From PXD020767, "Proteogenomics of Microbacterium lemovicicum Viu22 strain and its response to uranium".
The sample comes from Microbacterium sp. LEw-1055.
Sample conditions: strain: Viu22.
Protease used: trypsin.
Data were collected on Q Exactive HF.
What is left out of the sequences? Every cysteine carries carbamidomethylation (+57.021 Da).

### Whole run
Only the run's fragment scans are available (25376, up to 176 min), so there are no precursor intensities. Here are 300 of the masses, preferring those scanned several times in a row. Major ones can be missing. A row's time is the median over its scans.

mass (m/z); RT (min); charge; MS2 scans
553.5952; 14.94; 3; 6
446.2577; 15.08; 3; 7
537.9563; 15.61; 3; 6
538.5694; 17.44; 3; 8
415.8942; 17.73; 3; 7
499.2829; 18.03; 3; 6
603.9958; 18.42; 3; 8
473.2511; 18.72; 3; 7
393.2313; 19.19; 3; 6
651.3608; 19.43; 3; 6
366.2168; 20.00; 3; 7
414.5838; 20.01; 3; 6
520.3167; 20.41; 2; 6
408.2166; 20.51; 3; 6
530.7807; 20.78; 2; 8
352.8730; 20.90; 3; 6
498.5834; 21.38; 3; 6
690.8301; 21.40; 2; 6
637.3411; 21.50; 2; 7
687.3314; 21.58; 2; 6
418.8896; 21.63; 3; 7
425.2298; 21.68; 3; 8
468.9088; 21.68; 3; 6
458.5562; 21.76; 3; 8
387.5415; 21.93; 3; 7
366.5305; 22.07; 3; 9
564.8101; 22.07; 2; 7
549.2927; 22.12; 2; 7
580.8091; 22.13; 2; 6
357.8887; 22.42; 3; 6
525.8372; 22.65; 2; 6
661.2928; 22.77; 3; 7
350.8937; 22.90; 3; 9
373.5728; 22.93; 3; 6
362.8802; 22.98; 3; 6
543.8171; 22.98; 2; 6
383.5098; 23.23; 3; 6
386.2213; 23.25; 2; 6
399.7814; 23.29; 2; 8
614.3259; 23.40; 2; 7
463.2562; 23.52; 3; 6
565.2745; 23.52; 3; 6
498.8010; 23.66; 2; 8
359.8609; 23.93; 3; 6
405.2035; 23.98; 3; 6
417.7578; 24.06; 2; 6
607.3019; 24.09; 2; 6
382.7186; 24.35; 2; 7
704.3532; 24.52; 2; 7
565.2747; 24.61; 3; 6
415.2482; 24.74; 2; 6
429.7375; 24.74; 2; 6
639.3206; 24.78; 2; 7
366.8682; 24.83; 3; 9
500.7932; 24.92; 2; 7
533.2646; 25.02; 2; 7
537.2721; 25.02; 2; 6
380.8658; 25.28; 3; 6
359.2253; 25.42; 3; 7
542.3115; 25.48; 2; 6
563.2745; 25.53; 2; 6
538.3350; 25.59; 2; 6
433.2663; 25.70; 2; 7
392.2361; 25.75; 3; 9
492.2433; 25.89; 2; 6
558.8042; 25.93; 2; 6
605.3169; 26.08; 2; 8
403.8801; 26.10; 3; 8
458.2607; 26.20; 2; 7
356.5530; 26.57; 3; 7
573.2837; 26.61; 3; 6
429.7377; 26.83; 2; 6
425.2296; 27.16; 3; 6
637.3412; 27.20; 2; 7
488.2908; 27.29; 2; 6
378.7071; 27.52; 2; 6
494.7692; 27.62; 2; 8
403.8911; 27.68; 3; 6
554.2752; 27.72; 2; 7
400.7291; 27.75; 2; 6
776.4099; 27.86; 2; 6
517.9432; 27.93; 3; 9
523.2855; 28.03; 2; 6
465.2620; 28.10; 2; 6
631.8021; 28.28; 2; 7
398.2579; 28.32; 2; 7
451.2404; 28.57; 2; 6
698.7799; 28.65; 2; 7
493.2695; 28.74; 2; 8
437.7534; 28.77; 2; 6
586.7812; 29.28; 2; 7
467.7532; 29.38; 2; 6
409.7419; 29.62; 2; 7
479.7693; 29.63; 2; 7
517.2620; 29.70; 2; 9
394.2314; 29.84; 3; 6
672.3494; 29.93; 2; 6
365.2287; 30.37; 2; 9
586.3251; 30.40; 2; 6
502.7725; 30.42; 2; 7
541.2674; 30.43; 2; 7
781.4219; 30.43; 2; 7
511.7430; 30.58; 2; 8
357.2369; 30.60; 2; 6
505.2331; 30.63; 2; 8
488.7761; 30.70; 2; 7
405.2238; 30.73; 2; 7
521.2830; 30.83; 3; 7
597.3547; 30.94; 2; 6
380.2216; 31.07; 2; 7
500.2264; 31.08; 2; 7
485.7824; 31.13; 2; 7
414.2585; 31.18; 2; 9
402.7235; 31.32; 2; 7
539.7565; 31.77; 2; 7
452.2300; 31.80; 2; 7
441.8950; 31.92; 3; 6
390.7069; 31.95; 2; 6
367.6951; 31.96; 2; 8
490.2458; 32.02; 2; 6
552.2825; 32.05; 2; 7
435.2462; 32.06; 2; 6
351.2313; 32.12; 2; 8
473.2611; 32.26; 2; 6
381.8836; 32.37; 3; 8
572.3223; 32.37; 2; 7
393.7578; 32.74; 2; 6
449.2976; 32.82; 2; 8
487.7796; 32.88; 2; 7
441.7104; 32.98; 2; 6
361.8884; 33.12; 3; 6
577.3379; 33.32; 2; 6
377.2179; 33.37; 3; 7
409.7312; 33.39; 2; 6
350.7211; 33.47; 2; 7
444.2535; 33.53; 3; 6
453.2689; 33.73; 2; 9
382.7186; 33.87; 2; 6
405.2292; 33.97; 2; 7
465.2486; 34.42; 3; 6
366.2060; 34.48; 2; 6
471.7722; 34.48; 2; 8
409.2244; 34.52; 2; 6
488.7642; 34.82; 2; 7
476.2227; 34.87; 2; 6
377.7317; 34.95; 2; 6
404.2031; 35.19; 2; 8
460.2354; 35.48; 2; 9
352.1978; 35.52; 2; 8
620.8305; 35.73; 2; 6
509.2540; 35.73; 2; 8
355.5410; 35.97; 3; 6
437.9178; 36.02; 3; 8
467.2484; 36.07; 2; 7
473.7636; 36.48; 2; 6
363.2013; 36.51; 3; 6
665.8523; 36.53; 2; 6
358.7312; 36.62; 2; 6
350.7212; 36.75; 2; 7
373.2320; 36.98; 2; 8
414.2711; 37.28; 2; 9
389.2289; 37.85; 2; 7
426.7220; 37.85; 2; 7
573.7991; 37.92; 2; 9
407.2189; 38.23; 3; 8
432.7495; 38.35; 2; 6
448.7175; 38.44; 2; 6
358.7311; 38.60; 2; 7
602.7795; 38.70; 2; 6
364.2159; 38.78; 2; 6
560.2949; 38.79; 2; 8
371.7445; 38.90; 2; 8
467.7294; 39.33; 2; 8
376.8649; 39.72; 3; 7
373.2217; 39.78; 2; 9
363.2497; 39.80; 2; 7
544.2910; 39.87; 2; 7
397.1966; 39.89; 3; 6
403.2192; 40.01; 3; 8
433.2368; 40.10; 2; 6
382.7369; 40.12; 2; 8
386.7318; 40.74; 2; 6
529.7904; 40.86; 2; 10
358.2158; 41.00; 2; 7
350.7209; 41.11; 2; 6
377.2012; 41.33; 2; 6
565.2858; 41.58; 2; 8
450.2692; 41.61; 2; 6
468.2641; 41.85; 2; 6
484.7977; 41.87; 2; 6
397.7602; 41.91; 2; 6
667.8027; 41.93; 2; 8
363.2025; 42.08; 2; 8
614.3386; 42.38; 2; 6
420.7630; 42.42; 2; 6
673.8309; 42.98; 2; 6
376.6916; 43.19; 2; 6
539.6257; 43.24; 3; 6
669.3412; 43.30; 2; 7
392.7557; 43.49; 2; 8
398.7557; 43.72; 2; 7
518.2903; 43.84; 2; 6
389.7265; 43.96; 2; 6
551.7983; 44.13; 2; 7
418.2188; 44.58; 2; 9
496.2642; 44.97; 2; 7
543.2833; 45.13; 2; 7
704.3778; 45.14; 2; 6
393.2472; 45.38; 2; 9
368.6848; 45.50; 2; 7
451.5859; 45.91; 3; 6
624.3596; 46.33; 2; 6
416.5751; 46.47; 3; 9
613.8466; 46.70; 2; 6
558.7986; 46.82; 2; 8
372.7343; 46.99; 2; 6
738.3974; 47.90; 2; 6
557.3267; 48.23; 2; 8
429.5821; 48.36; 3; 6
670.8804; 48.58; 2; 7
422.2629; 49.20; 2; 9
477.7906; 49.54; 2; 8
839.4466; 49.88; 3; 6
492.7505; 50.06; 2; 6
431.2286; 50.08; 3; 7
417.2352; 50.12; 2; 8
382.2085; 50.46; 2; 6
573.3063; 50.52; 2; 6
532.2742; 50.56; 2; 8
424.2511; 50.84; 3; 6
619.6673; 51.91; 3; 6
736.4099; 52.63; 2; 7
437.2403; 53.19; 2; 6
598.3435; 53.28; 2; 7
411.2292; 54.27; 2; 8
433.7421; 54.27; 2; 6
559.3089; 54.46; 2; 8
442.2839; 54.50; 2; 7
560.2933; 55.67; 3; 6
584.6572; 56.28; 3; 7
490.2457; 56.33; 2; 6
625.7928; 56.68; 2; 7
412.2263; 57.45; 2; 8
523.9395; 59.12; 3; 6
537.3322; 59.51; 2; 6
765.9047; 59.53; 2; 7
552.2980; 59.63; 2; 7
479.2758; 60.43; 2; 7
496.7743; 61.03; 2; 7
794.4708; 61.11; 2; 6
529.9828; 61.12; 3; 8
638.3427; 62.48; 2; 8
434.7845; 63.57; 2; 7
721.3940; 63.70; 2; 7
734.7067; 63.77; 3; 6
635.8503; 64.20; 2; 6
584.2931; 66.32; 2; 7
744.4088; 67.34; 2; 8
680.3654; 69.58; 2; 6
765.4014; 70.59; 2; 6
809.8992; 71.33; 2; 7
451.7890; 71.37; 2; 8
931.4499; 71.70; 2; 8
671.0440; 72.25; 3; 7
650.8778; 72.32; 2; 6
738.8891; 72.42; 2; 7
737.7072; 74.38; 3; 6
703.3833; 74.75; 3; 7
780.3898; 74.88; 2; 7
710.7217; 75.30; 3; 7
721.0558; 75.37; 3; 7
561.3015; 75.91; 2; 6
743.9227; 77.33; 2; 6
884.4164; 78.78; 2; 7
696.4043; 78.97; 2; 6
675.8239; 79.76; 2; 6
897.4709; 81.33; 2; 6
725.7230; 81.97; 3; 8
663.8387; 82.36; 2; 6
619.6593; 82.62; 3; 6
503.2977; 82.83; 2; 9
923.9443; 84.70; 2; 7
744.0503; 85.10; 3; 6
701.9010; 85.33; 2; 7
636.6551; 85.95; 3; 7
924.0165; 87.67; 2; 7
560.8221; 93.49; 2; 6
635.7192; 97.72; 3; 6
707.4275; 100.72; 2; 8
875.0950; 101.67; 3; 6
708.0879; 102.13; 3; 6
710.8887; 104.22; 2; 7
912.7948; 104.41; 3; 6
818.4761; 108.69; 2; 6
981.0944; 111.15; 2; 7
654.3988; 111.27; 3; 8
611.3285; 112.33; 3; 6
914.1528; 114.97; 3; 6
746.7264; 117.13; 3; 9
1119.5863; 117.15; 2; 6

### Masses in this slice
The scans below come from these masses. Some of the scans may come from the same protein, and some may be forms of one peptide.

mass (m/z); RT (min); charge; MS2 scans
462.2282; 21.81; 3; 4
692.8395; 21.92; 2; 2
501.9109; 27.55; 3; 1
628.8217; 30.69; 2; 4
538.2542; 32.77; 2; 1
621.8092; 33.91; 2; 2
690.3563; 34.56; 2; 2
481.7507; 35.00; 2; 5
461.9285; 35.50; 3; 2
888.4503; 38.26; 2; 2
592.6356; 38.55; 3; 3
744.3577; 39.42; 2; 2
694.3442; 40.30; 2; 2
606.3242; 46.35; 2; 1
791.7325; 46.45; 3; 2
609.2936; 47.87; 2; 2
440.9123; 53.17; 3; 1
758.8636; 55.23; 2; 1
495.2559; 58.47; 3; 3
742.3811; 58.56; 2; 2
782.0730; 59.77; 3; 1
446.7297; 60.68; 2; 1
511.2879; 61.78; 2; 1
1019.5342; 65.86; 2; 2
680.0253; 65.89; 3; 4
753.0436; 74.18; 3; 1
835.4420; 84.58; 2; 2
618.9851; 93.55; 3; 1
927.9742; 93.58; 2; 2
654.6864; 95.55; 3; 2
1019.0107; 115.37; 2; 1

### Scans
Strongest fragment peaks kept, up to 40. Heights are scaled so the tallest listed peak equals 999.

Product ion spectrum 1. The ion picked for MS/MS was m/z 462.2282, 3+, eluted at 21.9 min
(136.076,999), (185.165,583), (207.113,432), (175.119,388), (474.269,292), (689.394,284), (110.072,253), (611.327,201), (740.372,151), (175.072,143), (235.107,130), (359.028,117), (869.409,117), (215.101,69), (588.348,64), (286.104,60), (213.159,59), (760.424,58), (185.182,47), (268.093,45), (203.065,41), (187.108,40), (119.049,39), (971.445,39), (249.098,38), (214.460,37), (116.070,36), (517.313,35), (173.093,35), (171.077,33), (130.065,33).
Marked peaks:
m/z 175.119: y1 +R
m/z 474.269: y4 +GLE
m/z 611.327: y5 +H
m/z 740.372: y6 +E
m/z 869.409: y7 +E
m/z 213.159: b2 +IV
m/z 185.165: a2
m/z 175.072: internal-DS-CO
m/z 187.108: internal-VD-CO
m/z 203.065: internal-DS
m/z 215.101: internal-VD
m/z 110.072: immonium H
Match: IVDSTEEHGLER (high)

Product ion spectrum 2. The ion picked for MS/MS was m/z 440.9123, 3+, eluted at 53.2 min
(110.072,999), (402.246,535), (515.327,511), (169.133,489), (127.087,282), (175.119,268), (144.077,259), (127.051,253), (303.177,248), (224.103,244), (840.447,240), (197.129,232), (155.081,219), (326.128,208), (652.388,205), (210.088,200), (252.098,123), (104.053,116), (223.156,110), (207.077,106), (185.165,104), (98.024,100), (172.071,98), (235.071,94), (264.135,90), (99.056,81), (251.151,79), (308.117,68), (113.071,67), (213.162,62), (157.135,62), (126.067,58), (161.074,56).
Marked peaks:
m/z 175.119: y1 +R
m/z 303.177: y3 +GA
m/z 402.246: y4 +V
m/z 515.327: y5 +L
m/z 652.388: y6 +H
m/z 840.447: y8 +GM
m/z 172.071: b2 +NG
m/z 252.098: b3-NH3
m/z 144.077: a2
m/z 127.087: internal-GP-CO
m/z 155.081: internal-GP
m/z 169.133: internal-PV-CO
m/z 185.165: internal-VL-CO
m/z 197.129: internal-PV
m/z 213.162: internal-VL
m/z 223.156: internal-HL-CO
m/z 251.151: internal-HL
m/z 326.128: internal-GMH
m/z 104.053: immonium M
m/z 110.072: immonium H
Match: NGPVLGMHLVGAR (high)

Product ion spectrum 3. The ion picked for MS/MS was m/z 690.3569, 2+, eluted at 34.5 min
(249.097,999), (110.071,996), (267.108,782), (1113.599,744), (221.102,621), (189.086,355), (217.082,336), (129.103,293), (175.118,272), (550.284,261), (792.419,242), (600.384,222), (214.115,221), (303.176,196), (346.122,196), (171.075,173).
Marked peaks:
m/z 175.118: y1 +R
m/z 303.176: y3 +GA
m/z 600.384: y6 +IAI
m/z 1113.599: y11
m/z 267.108: b2 +EH
m/z 249.097: b2-H2O
m/z 110.071: immonium H
Match: EHNDANVIAIGAR (fairly high)
Protein: Ribose-5-phosphate isomerase B (NS220_07265, A0A147EYT4, Microbacterium testaceum)

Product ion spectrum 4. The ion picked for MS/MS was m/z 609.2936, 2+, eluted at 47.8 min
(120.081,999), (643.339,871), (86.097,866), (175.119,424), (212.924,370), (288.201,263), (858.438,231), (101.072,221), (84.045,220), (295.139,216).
Marked peaks:
m/z 175.119: y1 +R
m/z 288.201: y2 +L
m/z 643.339: y5 +PEE
m/z 858.438: y7 +SQ
m/z 84.045: immonium E-H2O
m/z 86.097: immonium L/I
m/z 101.072: immonium Q
m/z 120.081: immonium F
Match: FDPSQPEELR (fairly high)
Protein: Hydrolase (MTE01_20630, A0A4Y3QNN7, Microbacterium testaceum)

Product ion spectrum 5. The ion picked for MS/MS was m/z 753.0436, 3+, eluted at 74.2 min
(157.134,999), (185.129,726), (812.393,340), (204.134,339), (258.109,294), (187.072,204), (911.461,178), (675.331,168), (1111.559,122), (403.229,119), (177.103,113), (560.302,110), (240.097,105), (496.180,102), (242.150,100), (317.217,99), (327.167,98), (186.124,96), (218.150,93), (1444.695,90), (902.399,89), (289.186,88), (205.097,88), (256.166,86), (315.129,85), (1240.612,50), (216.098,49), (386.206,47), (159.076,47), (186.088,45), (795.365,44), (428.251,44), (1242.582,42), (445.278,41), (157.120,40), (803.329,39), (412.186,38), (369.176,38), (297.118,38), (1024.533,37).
Marked peaks:
m/z 204.134: y2 +GK
m/z 317.217: y3 +I
m/z 445.278: y4 +Q
m/z 560.302: y5 +D
m/z 675.331: y6 +D
m/z 812.393: y7 +H
m/z 911.461: y8 +V
m/z 1024.533: y9 +L
m/z 1111.559: y10 +S
m/z 1240.612: y11 +E
m/z 1444.695: y13 +GF
m/z 185.129: b2 +AL
m/z 256.166: b3 +A
m/z 186.124: y2-H2O
m/z 428.251: y4-NH3
m/z 795.365: y7-NH3
m/z 157.134: a2
m/z 159.076: internal-GE-CO
m/z 177.103: internal-GF-CO
m/z 187.072: internal-GE
m/z 205.097: internal-GF
m/z 216.098: internal-QS
m/z 240.097: internal-EQ-H2O
m/z 242.150: internal-QI
m/z 258.109: internal-EQ
m/z 297.118: internal-GEQ-H2O
m/z 315.129: internal-GEQ
m/z 496.180: internal-HDDQ
Match: ALAGEQSGVGFESLVHDDQIGK (high)

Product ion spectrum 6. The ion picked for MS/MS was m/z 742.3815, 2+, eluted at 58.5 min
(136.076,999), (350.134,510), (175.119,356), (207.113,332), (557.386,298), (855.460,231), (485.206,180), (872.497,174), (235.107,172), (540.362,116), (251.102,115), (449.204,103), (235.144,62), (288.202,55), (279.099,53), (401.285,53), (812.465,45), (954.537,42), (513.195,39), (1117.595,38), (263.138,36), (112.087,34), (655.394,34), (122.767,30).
Marked peaks:
m/z 175.119: y1 +R
m/z 288.202: y2 +I
m/z 557.386: y4 +IR
m/z 872.497: y7 +AED
m/z 235.107: b2 +YA
m/z 350.134: b3 +D
m/z 513.195: b4 +Y
m/z 540.362: y4-NH3
m/z 655.394: y5-NH3
m/z 855.460: y7-NH3
m/z 954.537: y8-NH3
m/z 1117.595: y9-NH3
m/z 207.113: a2
m/z 485.206: a4
m/z 235.144: internal-YV-CO
m/z 251.102: internal-DY-CO
m/z 263.138: internal-YV
m/z 279.099: internal-DY
m/z 449.204: internal-ADYV
m/z 112.087: immonium R-NH3
m/z 136.076: immonium Y
Match: YADYVAEDIRIR (high)

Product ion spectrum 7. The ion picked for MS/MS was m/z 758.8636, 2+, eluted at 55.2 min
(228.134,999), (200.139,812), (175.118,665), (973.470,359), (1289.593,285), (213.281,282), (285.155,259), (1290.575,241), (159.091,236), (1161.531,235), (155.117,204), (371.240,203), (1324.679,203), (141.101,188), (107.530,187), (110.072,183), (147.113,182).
Marked peaks:
m/z 175.118: y1 +R
m/z 973.470: y9
m/z 1161.531: y11 +GM
m/z 1289.593: y13 +GA
m/z 228.134: b2 +NL
m/z 285.155: b3 +G
m/z 200.139: a2
Match: NLGAGMSGGTAYVYR (fairly high)

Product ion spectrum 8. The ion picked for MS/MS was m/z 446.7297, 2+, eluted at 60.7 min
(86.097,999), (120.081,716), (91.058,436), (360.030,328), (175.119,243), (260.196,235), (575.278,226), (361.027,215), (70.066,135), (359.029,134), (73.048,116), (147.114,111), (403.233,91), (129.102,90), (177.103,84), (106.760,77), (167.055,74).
Marked peaks:
m/z 175.119: y1 +R
m/z 403.233: y3 +LD
m/z 575.278: y5 +GD
m/z 86.097: immonium L/I
m/z 120.081: immonium F
Match: LGFGDLDR (fairly high)

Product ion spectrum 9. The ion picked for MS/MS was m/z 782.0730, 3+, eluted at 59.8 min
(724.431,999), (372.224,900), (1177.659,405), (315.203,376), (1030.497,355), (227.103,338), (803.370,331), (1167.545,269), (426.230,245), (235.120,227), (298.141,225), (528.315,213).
Marked peaks:
m/z 315.203: y3 +PAK
m/z 372.224: y4 +G
m/z 528.315: y6 +GV
m/z 724.431: y8 +PV
m/z 1177.659: y13
m/z 803.370: b7
m/z 1030.497: b9 +LN
m/z 1167.545: b10 +H
m/z 227.103: internal-PE
m/z 235.120: internal-HP
m/z 298.141: internal-PEA
Match: SERPAFDLNHPEAGVPVGVGPAK (fairly high)

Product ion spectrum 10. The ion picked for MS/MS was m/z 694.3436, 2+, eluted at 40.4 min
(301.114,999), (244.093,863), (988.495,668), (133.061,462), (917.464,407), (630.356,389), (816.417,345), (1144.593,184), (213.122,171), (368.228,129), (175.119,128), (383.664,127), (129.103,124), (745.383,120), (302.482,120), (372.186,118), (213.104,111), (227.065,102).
Marked peaks:
m/z 175.119: y1 +R
m/z 630.356: y6
m/z 745.383: y7 +D
m/z 816.417: y8 +A
m/z 917.464: y9 +T
m/z 1144.593: y12 +GVA
m/z 244.093: b2 +DQ
m/z 301.114: b3 +G
m/z 368.228: y3-NH3
m/z 227.065: b2-NH3
Match: DQGVATADSASPLR (high)

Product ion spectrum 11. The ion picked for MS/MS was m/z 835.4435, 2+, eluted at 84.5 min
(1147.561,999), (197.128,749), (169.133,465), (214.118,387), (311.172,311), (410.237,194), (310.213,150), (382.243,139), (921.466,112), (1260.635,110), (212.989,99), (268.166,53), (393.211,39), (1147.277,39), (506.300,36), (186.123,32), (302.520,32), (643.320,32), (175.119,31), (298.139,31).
Marked peaks:
m/z 175.119: y1 +R
m/z 921.466: y8
m/z 1147.561: y10 +PE
m/z 1260.635: y11 +I
m/z 214.118: b2 +VN
m/z 311.172: b3 +P
m/z 410.237: b4 +V
m/z 393.211: b4-NH3
m/z 506.300: b5-NH3
m/z 186.123: a2
m/z 382.243: a4
m/z 169.133: internal-PV-CO
m/z 197.128: internal-PV
m/z 298.139: internal-PEA
m/z 310.213: internal-PVI
Match: VNPVIPEATLMVCAR (fairly high)

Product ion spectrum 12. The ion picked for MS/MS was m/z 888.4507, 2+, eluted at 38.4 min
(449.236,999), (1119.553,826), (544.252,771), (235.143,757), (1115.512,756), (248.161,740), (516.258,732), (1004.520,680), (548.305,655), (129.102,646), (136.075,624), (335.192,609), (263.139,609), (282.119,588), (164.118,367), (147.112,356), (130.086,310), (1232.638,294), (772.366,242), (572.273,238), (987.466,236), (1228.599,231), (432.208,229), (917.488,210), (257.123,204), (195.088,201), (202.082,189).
Marked peaks:
m/z 147.112: y1 +K
m/z 248.161: y2 +T
m/z 335.192: y3 +S
m/z 449.236: y4 +N
m/z 548.305: y5 +V
m/z 1119.553: y11
m/z 1232.638: y12 +L
m/z 263.139: b2 +VY
m/z 544.252: b5 +SGH
m/z 772.366: b7 +LD
m/z 987.466: b10 +SGA
m/z 1115.512: b11 +Q
m/z 1228.599: b12 +I
m/z 129.102: y1-H2O
m/z 130.086: y1-NH3
m/z 432.208: y4-NH3
m/z 235.143: a2
m/z 516.258: a5
m/z 195.088: internal-GH
m/z 202.082: internal-NS
m/z 257.123: internal-GAQ
m/z 282.119: internal-SGH
m/z 136.075: immonium Y
Match: VYSGHLDSGAQIVNSTK (high)

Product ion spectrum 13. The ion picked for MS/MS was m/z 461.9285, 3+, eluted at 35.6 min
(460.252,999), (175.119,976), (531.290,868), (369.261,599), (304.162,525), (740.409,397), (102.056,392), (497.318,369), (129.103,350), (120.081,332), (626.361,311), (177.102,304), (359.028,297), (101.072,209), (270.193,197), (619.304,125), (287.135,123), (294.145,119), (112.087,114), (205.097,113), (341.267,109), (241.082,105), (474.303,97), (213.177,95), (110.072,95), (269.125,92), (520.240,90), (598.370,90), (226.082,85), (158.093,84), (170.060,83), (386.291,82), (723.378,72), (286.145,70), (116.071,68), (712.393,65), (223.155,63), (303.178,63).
Marked peaks:
m/z 175.119: y1 +R
m/z 304.162: y2 +E
m/z 460.252: y4 +GV
m/z 531.290: y5 +A
m/z 270.193: b2 +RL
m/z 369.261: b3 +V
m/z 497.318: b4 +Q
m/z 626.361: b5 +E
m/z 740.409: b6 +N
m/z 158.093: y1-NH3
m/z 287.135: y2-NH3
m/z 723.378: b6-NH3
m/z 341.267: a3
m/z 598.370: a5
m/z 101.072: immonium Q
m/z 102.056: immonium E
m/z 112.087: immonium R-NH3
Match: RLVQENLAGVER (high)

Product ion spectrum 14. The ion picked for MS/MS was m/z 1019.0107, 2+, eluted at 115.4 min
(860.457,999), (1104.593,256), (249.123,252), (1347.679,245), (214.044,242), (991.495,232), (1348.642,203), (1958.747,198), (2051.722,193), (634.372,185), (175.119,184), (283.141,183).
Marked peaks:
m/z 175.119: y1 +R
m/z 634.372: y6
m/z 860.457: y8 +PE
m/z 991.495: y9 +M
m/z 1104.593: y10 +L
m/z 1347.679: y12 +DQ
m/z 249.123: a2
Match: FEAGATLDQLMPEAFAAVR (fairly high)

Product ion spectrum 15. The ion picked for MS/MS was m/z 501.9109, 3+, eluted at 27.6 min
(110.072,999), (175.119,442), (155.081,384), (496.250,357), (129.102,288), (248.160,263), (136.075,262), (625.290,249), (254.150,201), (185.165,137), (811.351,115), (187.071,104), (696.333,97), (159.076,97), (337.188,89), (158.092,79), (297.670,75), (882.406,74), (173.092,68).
Marked peaks:
m/z 175.119: y1 +R
m/z 496.250: y4 +SYA
m/z 625.290: y5 +E
m/z 696.333: y6 +A
m/z 811.351: y7 +D
m/z 882.406: y8 +A
m/z 158.092: y1-NH3
m/z 159.076: internal-AD-CO
m/z 187.071: internal-AD
m/z 110.072: immonium H
m/z 136.075: immonium Y
Match: HKNELADAESYAR (high)

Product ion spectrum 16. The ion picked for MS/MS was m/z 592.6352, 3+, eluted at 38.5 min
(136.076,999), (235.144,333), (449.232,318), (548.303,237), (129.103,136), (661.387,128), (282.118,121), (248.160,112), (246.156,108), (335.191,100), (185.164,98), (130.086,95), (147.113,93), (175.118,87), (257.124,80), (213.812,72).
The same neutral mass as scan 12, in a different charge state and at about the same time. Recurring here: scan 12's y1, y2, y3, y4 and y5.
Marked peaks:
m/z 147.113: y1 +K
m/z 248.160: y2 +T
m/z 335.191: y3 +S
m/z 449.232: y4 +N
m/z 548.303: y5 +V
m/z 661.387: y6 +I
m/z 129.103: y1-H2O
m/z 130.086: y1-NH3
m/z 235.144: a2
m/z 257.124: internal-GAQ
m/z 282.118: internal-SGH
m/z 136.076: immonium Y
Match: VYSGHLDSGAQIVNSTK (fairly high)

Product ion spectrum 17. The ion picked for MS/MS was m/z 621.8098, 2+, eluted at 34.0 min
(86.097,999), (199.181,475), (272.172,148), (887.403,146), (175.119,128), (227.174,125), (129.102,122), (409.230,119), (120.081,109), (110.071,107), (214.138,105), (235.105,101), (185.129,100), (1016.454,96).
Marked peaks:
m/z 175.119: y1 +R
m/z 272.172: y2 +P
m/z 409.230: y3 +H
m/z 887.403: y7
m/z 1016.454: y8 +E
m/z 227.174: b2 +LL
m/z 199.181: a2
m/z 86.097: immonium L/I
m/z 110.071: immonium H
Match: LLEDYAEHPR (fairly high)
Protein: Multidrug ABC transporter ATPase (RSA3_11640, A0A147F613, Microbacterium testaceum)

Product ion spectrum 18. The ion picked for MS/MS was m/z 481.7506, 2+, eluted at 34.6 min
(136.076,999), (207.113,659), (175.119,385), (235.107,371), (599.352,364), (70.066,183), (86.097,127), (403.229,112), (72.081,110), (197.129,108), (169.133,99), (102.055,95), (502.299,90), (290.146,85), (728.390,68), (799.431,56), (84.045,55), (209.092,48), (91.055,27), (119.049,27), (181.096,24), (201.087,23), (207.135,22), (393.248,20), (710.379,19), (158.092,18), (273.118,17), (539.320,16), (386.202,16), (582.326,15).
Marked peaks:
m/z 175.119: y1 +R
m/z 290.146: y2 +D
m/z 403.229: y3 +I
m/z 502.299: y4 +V
m/z 599.352: y5 +P
m/z 728.390: y6 +E
m/z 799.431: y7 +A
m/z 235.107: b2 +YA
m/z 158.092: y1-NH3
m/z 273.118: y2-NH3
m/z 386.202: y3-NH3
m/z 582.326: y5-NH3
m/z 710.379: y6-H2O
m/z 207.113: a2
m/z 169.133: internal-PV-CO
m/z 197.129: internal-PV
m/z 201.087: internal-AE
m/z 70.066: immonium P
m/z 72.081: immonium V
m/z 84.045: immonium E-H2O
m/z 86.097: immonium L/I
m/z 102.055: immonium E
m/z 136.076: immonium Y
Match: YAEPVIDR (high)

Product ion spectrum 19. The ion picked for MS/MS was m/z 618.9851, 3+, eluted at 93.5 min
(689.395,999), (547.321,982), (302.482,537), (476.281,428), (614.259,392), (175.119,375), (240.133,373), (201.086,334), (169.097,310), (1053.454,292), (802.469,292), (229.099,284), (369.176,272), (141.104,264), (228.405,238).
Marked peaks:
m/z 175.119: y1 +R
m/z 476.281: y4 +SLT
m/z 547.321: y5 +A
m/z 689.395: y7 +AA
m/z 802.469: y8 +L
m/z 614.259: b7
m/z 1053.454: b12
m/z 141.104: internal-PA-CO
m/z 169.097: internal-PA
m/z 201.086: internal-AE
m/z 229.099: internal-PM
m/z 240.133: internal-PAA
m/z 369.176: internal-PAAE
Match: VGGGDPMPAAEALAAASLTR (fairly high)

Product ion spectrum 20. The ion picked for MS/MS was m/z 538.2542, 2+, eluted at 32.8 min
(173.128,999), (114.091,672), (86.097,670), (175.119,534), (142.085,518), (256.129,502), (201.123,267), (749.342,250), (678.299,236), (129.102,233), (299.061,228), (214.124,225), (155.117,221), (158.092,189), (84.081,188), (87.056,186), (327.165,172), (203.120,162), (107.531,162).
Marked peaks:
m/z 175.119: y1 +R
m/z 678.299: y6
m/z 749.342: y7 +A
m/z 142.085: b1 +(ac)-V
m/z 256.129: b2 +N
m/z 327.165: b3 +A
m/z 158.092: y1-NH3
m/z 114.091: a1
m/z 87.056: immonium N
Match: (ac)-VNAADETSAR (high)

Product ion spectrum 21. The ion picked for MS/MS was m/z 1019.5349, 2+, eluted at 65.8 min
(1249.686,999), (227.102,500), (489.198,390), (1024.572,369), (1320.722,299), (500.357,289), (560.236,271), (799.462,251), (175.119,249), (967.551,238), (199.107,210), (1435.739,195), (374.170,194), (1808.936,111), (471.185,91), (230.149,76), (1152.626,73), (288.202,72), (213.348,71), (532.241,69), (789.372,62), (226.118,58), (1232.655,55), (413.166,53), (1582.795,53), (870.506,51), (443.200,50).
Marked peaks:
m/z 175.119: y1 +R
m/z 288.202: y2 +I
m/z 500.357: y4 +LV
m/z 799.462: y7 +PSD
m/z 870.506: y8 +A
m/z 967.551: y9 +P
m/z 1024.572: y10 +G
m/z 1152.626: y11 +Q
m/z 1249.686: y12 +P
m/z 1320.722: y13 +A
m/z 1435.739: y14 +D
m/z 1582.795: y15 +F
m/z 1808.936: y17 +PE
m/z 230.149: b2 +TK
m/z 789.372: b7
m/z 1232.655: y12-NH3
m/z 199.107: internal-PE-CO
m/z 226.118: internal-PQ
m/z 227.102: internal-PE
m/z 374.170: internal-PEF
m/z 489.198: internal-PEFD
m/z 560.236: internal-PEFDA
Match: TKPEFDAPQGPAPSDLVIR (high)

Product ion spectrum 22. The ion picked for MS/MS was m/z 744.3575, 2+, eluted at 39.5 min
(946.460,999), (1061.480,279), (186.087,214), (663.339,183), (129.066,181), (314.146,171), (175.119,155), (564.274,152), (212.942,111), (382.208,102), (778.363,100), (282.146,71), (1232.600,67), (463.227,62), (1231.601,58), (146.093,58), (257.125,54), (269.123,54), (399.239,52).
Marked peaks:
m/z 175.119: y1 +R
m/z 463.227: y4 +SSN
m/z 564.274: y5 +T
m/z 663.339: y6 +V
m/z 778.363: y7 +D
m/z 946.460: y9 +PA
m/z 1061.480: y10 +D
m/z 1231.601: y12 +GL
m/z 129.066: b2 +AG
m/z 257.125: b3 +Q
m/z 314.146: b4 +G
m/z 186.087: internal-GQ
m/z 1232.600: y12 iso1
Match: AGQGLDPADVTSSNR (high)

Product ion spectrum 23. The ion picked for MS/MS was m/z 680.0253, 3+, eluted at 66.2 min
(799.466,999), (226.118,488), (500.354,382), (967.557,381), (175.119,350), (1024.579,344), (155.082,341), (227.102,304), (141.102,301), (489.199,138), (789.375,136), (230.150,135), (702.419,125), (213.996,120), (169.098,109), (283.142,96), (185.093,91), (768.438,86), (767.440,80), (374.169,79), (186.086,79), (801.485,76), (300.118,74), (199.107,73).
Same neutral mass as scan 21, at another charge and at about the same time. Recurring here: scan 21's b2, b7, y1, y4, y7, y9 and y10.
Marked peaks:
m/z 175.119: y1 +R
m/z 500.354: y4 +LVI
m/z 702.419: y6 +SD
m/z 799.466: y7 +P
m/z 967.557: y9 +PA
m/z 1024.579: y10 +G
m/z 230.150: b2 +TK
m/z 789.375: b7
m/z 141.102: internal-AP-CO
m/z 155.082: internal-GP
m/z 169.098: internal-AP
m/z 185.093: internal-PS
m/z 186.086: internal-QG
m/z 199.107: internal-PE-CO
m/z 226.118: internal-PQ
m/z 227.102: internal-PE
m/z 283.142: internal-PQG
m/z 300.118: internal-PSD
m/z 374.169: internal-PEF
m/z 489.199: internal-PEFD
Match: TKPEFDAPQGPAPSDLVIR (fairly high)

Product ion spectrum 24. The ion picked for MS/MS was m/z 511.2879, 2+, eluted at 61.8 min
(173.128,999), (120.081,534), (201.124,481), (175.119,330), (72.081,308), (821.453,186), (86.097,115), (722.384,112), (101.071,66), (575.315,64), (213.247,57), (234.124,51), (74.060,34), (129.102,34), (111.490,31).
Marked peaks:
m/z 175.119: y1 +R
m/z 575.315: y5
m/z 722.384: y6 +F
m/z 821.453: y7 +V
m/z 201.124: b2 +TV
m/z 74.060: a1
m/z 173.128: a2
m/z 72.081: immonium V
m/z 86.097: immonium L/I
m/z 120.081: immonium F
Match: TVVFTLADR (high)

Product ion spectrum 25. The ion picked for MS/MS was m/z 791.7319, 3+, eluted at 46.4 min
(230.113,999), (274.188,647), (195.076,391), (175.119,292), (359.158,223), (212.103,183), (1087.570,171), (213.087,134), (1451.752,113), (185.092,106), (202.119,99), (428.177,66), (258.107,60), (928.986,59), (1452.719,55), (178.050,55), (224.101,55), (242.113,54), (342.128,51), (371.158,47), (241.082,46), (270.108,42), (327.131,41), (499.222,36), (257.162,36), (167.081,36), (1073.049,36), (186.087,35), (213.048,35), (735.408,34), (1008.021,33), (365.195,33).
Marked peaks:
m/z 175.119: y1 +R
m/z 274.188: y2 +V
m/z 202.119: y3++ +E
m/z 1087.570: y10
m/z 928.986: y18++
m/z 1008.021: y20++ +SA
m/z 230.113: b2 +TQ
m/z 359.158: b3 +E
m/z 257.162: y2-NH3
m/z 1451.752: y14-NH3
m/z 212.103: b2-H2O
m/z 213.087: b2-NH3
m/z 342.128: b3-NH3
m/z 428.177: b4-H2O
m/z 167.081: internal-PS-H2O
m/z 185.092: internal-PS
m/z 224.101: internal-GPS-H2O
m/z 242.113: internal-GPS
m/z 258.107: internal-QE
Match: TQESAGPSFPGARPQVTSTAEVR (fairly high)

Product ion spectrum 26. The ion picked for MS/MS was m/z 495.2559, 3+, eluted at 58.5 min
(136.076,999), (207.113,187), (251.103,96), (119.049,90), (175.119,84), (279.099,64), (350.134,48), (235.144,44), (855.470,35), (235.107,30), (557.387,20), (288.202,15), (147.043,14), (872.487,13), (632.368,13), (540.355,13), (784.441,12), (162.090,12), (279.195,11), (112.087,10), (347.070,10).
The same neutral mass as scan 6, in a different charge state and at about the same time. Shared peaks include that scan's b2, b3, y1, y2, y4 and y7.
Marked peaks:
m/z 175.119: y1 +R
m/z 288.202: y2 +I
m/z 557.387: y4 +IR
m/z 279.195: y4++
m/z 872.487: y7 +AED
m/z 235.107: b2 +YA
m/z 350.134: b3 +D
m/z 540.355: y4-NH3
m/z 855.470: y7-NH3
m/z 207.113: a2
m/z 251.103: internal-DY-CO
m/z 279.099: internal-DY
m/z 112.087: immonium R-NH3
m/z 136.076: immonium Y
Match: YADYVAEDIRIR (high)

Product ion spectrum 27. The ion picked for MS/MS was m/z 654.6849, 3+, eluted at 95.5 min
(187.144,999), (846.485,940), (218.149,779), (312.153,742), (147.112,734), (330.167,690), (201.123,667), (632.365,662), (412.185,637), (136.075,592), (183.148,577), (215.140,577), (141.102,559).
Marked peaks:
m/z 147.112: y1 +K
m/z 218.149: y2 +A
m/z 632.365: y6
m/z 846.485: y8 +TI
m/z 201.123: b2 +LS
m/z 330.167: b3 +E
m/z 312.153: b3-H2O
m/z 187.144: internal-TI-CO
m/z 215.140: internal-TI
m/z 136.075: immonium Y
Match: LSELYPAGGEVTISDLVAK (fairly high)

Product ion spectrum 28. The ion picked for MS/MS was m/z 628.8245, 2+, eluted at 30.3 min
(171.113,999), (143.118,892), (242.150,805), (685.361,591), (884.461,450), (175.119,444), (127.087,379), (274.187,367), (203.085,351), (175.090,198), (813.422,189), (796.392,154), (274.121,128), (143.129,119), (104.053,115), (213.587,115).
Marked peaks:
m/z 175.119: y1 +R
m/z 274.187: y2 +V
m/z 685.361: y6
m/z 813.422: y7 +Q
m/z 884.461: y8 +A
m/z 171.113: b2 +AV
m/z 242.150: b3 +A
m/z 796.392: y7-NH3
m/z 143.118: a2
m/z 175.090: internal-AM-CO
m/z 203.085: internal-AM
m/z 274.121: internal-AMA
m/z 104.053: immonium M
Match: AVAMAQGPQEVR (high)

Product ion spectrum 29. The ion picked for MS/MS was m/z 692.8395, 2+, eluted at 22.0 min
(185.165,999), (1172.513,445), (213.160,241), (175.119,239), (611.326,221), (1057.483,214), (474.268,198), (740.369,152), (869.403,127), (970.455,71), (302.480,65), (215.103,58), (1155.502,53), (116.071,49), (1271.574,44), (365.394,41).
Same neutral mass as scan 1, at another charge and at about the same time. Recurring here: that scan's b2, y1, y4, y5, y6 and y7.
Marked peaks:
m/z 175.119: y1 +R
m/z 474.268: y4 +GLE
m/z 611.326: y5 +H
m/z 740.369: y6 +E
m/z 869.403: y7 +E
m/z 970.455: y8 +T
m/z 1057.483: y9 +S
m/z 1172.513: y10 +D
m/z 1271.574: y11 +V
m/z 213.160: b2 +IV
m/z 1155.502: y10-NH3
m/z 185.165: a2
m/z 215.103: internal-VD
Match: IVDSTEEHGLER (high)

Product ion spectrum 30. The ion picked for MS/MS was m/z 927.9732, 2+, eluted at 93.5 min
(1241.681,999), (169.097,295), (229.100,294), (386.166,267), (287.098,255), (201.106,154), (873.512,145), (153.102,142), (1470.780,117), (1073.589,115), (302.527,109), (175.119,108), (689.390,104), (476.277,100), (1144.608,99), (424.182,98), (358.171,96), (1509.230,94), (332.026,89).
Same neutral mass as scan 19, at another charge and at about the same time. Shared peaks include scan 19's y1, y4 and y7.
Marked peaks:
m/z 175.119: y1 +R
m/z 476.277: y4 +SLT
m/z 689.390: y7 +AAA
m/z 873.512: y9 +AL
m/z 1073.589: y11 +AE
m/z 1241.681: y13 +PA
m/z 386.166: b5
m/z 358.171: a5
m/z 169.097: internal-PA
m/z 201.106: internal-PM-CO
m/z 229.100: internal-PM
m/z 287.098: internal-GGGD
Match: VGGGDPMPAAEALAAASLTR (fairly high)

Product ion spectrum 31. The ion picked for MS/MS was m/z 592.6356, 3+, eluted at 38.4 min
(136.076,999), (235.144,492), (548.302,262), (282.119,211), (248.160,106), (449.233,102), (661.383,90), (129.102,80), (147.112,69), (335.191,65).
Same precursor as scan 16 and at about the same time. The peaks in common include scan 16's y1, y2, y3, y4, y5 and y6.
Marked peaks:
m/z 147.112: y1 +K
m/z 248.160: y2 +T
m/z 335.191: y3 +S
m/z 449.233: y4 +N
m/z 548.302: y5 +V
m/z 661.383: y6 +I
m/z 129.102: y1-H2O
m/z 235.144: a2
m/z 282.119: internal-SGH
m/z 136.076: immonium Y
Match: VYSGHLDSGAQIVNSTK (fairly high)

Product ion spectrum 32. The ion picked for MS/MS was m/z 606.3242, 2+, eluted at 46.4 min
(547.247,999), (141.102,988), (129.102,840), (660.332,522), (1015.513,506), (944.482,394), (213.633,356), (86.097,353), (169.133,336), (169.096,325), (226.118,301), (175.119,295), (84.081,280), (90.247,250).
Marked peaks:
m/z 175.119: y1 +R
m/z 547.247: y5
m/z 660.332: y6 +L
m/z 944.482: y9 +GNL
m/z 1015.513: y10 +A
m/z 169.133: a2
m/z 141.102: internal-PA-CO
m/z 169.096: internal-PA
m/z 226.118: internal-PAG
m/z 86.097: immonium L/I
Match: VPAGNLLGEEGR (fairly high)

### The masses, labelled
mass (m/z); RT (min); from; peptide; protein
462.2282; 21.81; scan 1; IVDSTEEHGLER; -
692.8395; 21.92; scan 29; IVDSTEEHGLER; -
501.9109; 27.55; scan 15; HKNELADAESYAR; -
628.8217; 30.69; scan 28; AVAMAQGPQEVR; -
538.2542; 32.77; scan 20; (ac)-VNAADETSAR; -
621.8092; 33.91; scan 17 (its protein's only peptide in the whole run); LLEDYAEHPR; Multidrug ABC transporter ATPase (A0A147F613) (rests on one peptide)
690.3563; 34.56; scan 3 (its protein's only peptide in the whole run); EHNDANVIAIGAR; Ribose-5-phosphate isomerase B (A0A147EYT4) (rests on one peptide)
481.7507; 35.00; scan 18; YAEPVIDR; -
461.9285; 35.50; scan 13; RLVQENLAGVER; -
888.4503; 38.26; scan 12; VYSGHLDSGAQIVNSTK; -
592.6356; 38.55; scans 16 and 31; VYSGHLDSGAQIVNSTK; -
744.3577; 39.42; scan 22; AGQGLDPADVTSSNR; -
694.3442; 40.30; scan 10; DQGVATADSASPLR; -
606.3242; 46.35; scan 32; VPAGNLLGEEGR; -
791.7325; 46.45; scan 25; TQESAGPSFPGARPQVTSTAEVR; -
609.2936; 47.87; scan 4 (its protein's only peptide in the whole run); FDPSQPEELR; Hydrolase (A0A4Y3QNN7) (rests on one peptide)
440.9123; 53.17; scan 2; NGPVLGMHLVGAR; -
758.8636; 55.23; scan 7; NLGAGMSGGTAYVYR; -
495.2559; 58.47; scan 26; YADYVAEDIRIR; -
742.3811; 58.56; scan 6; YADYVAEDIRIR; -
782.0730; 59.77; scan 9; SERPAFDLNHPEAGVPVGVGPAK; -
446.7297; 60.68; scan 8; LGFGDLDR; -
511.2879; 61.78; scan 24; TVVFTLADR; -
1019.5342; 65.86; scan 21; TKPEFDAPQGPAPSDLVIR; -
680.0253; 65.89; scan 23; TKPEFDAPQGPAPSDLVIR; -
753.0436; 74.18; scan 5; ALAGEQSGVGFESLVHDDQIGK; -
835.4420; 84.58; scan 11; VNPVIPEATLMVCAR; -
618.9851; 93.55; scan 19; VGGGDPMPAAEALAAASLTR; -
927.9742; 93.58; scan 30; VGGGDPMPAAEALAAASLTR; -
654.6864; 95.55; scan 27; LSELYPAGGEVTISDLVAK; -
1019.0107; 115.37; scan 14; FEAGATLDQLMPEAFAAVR; -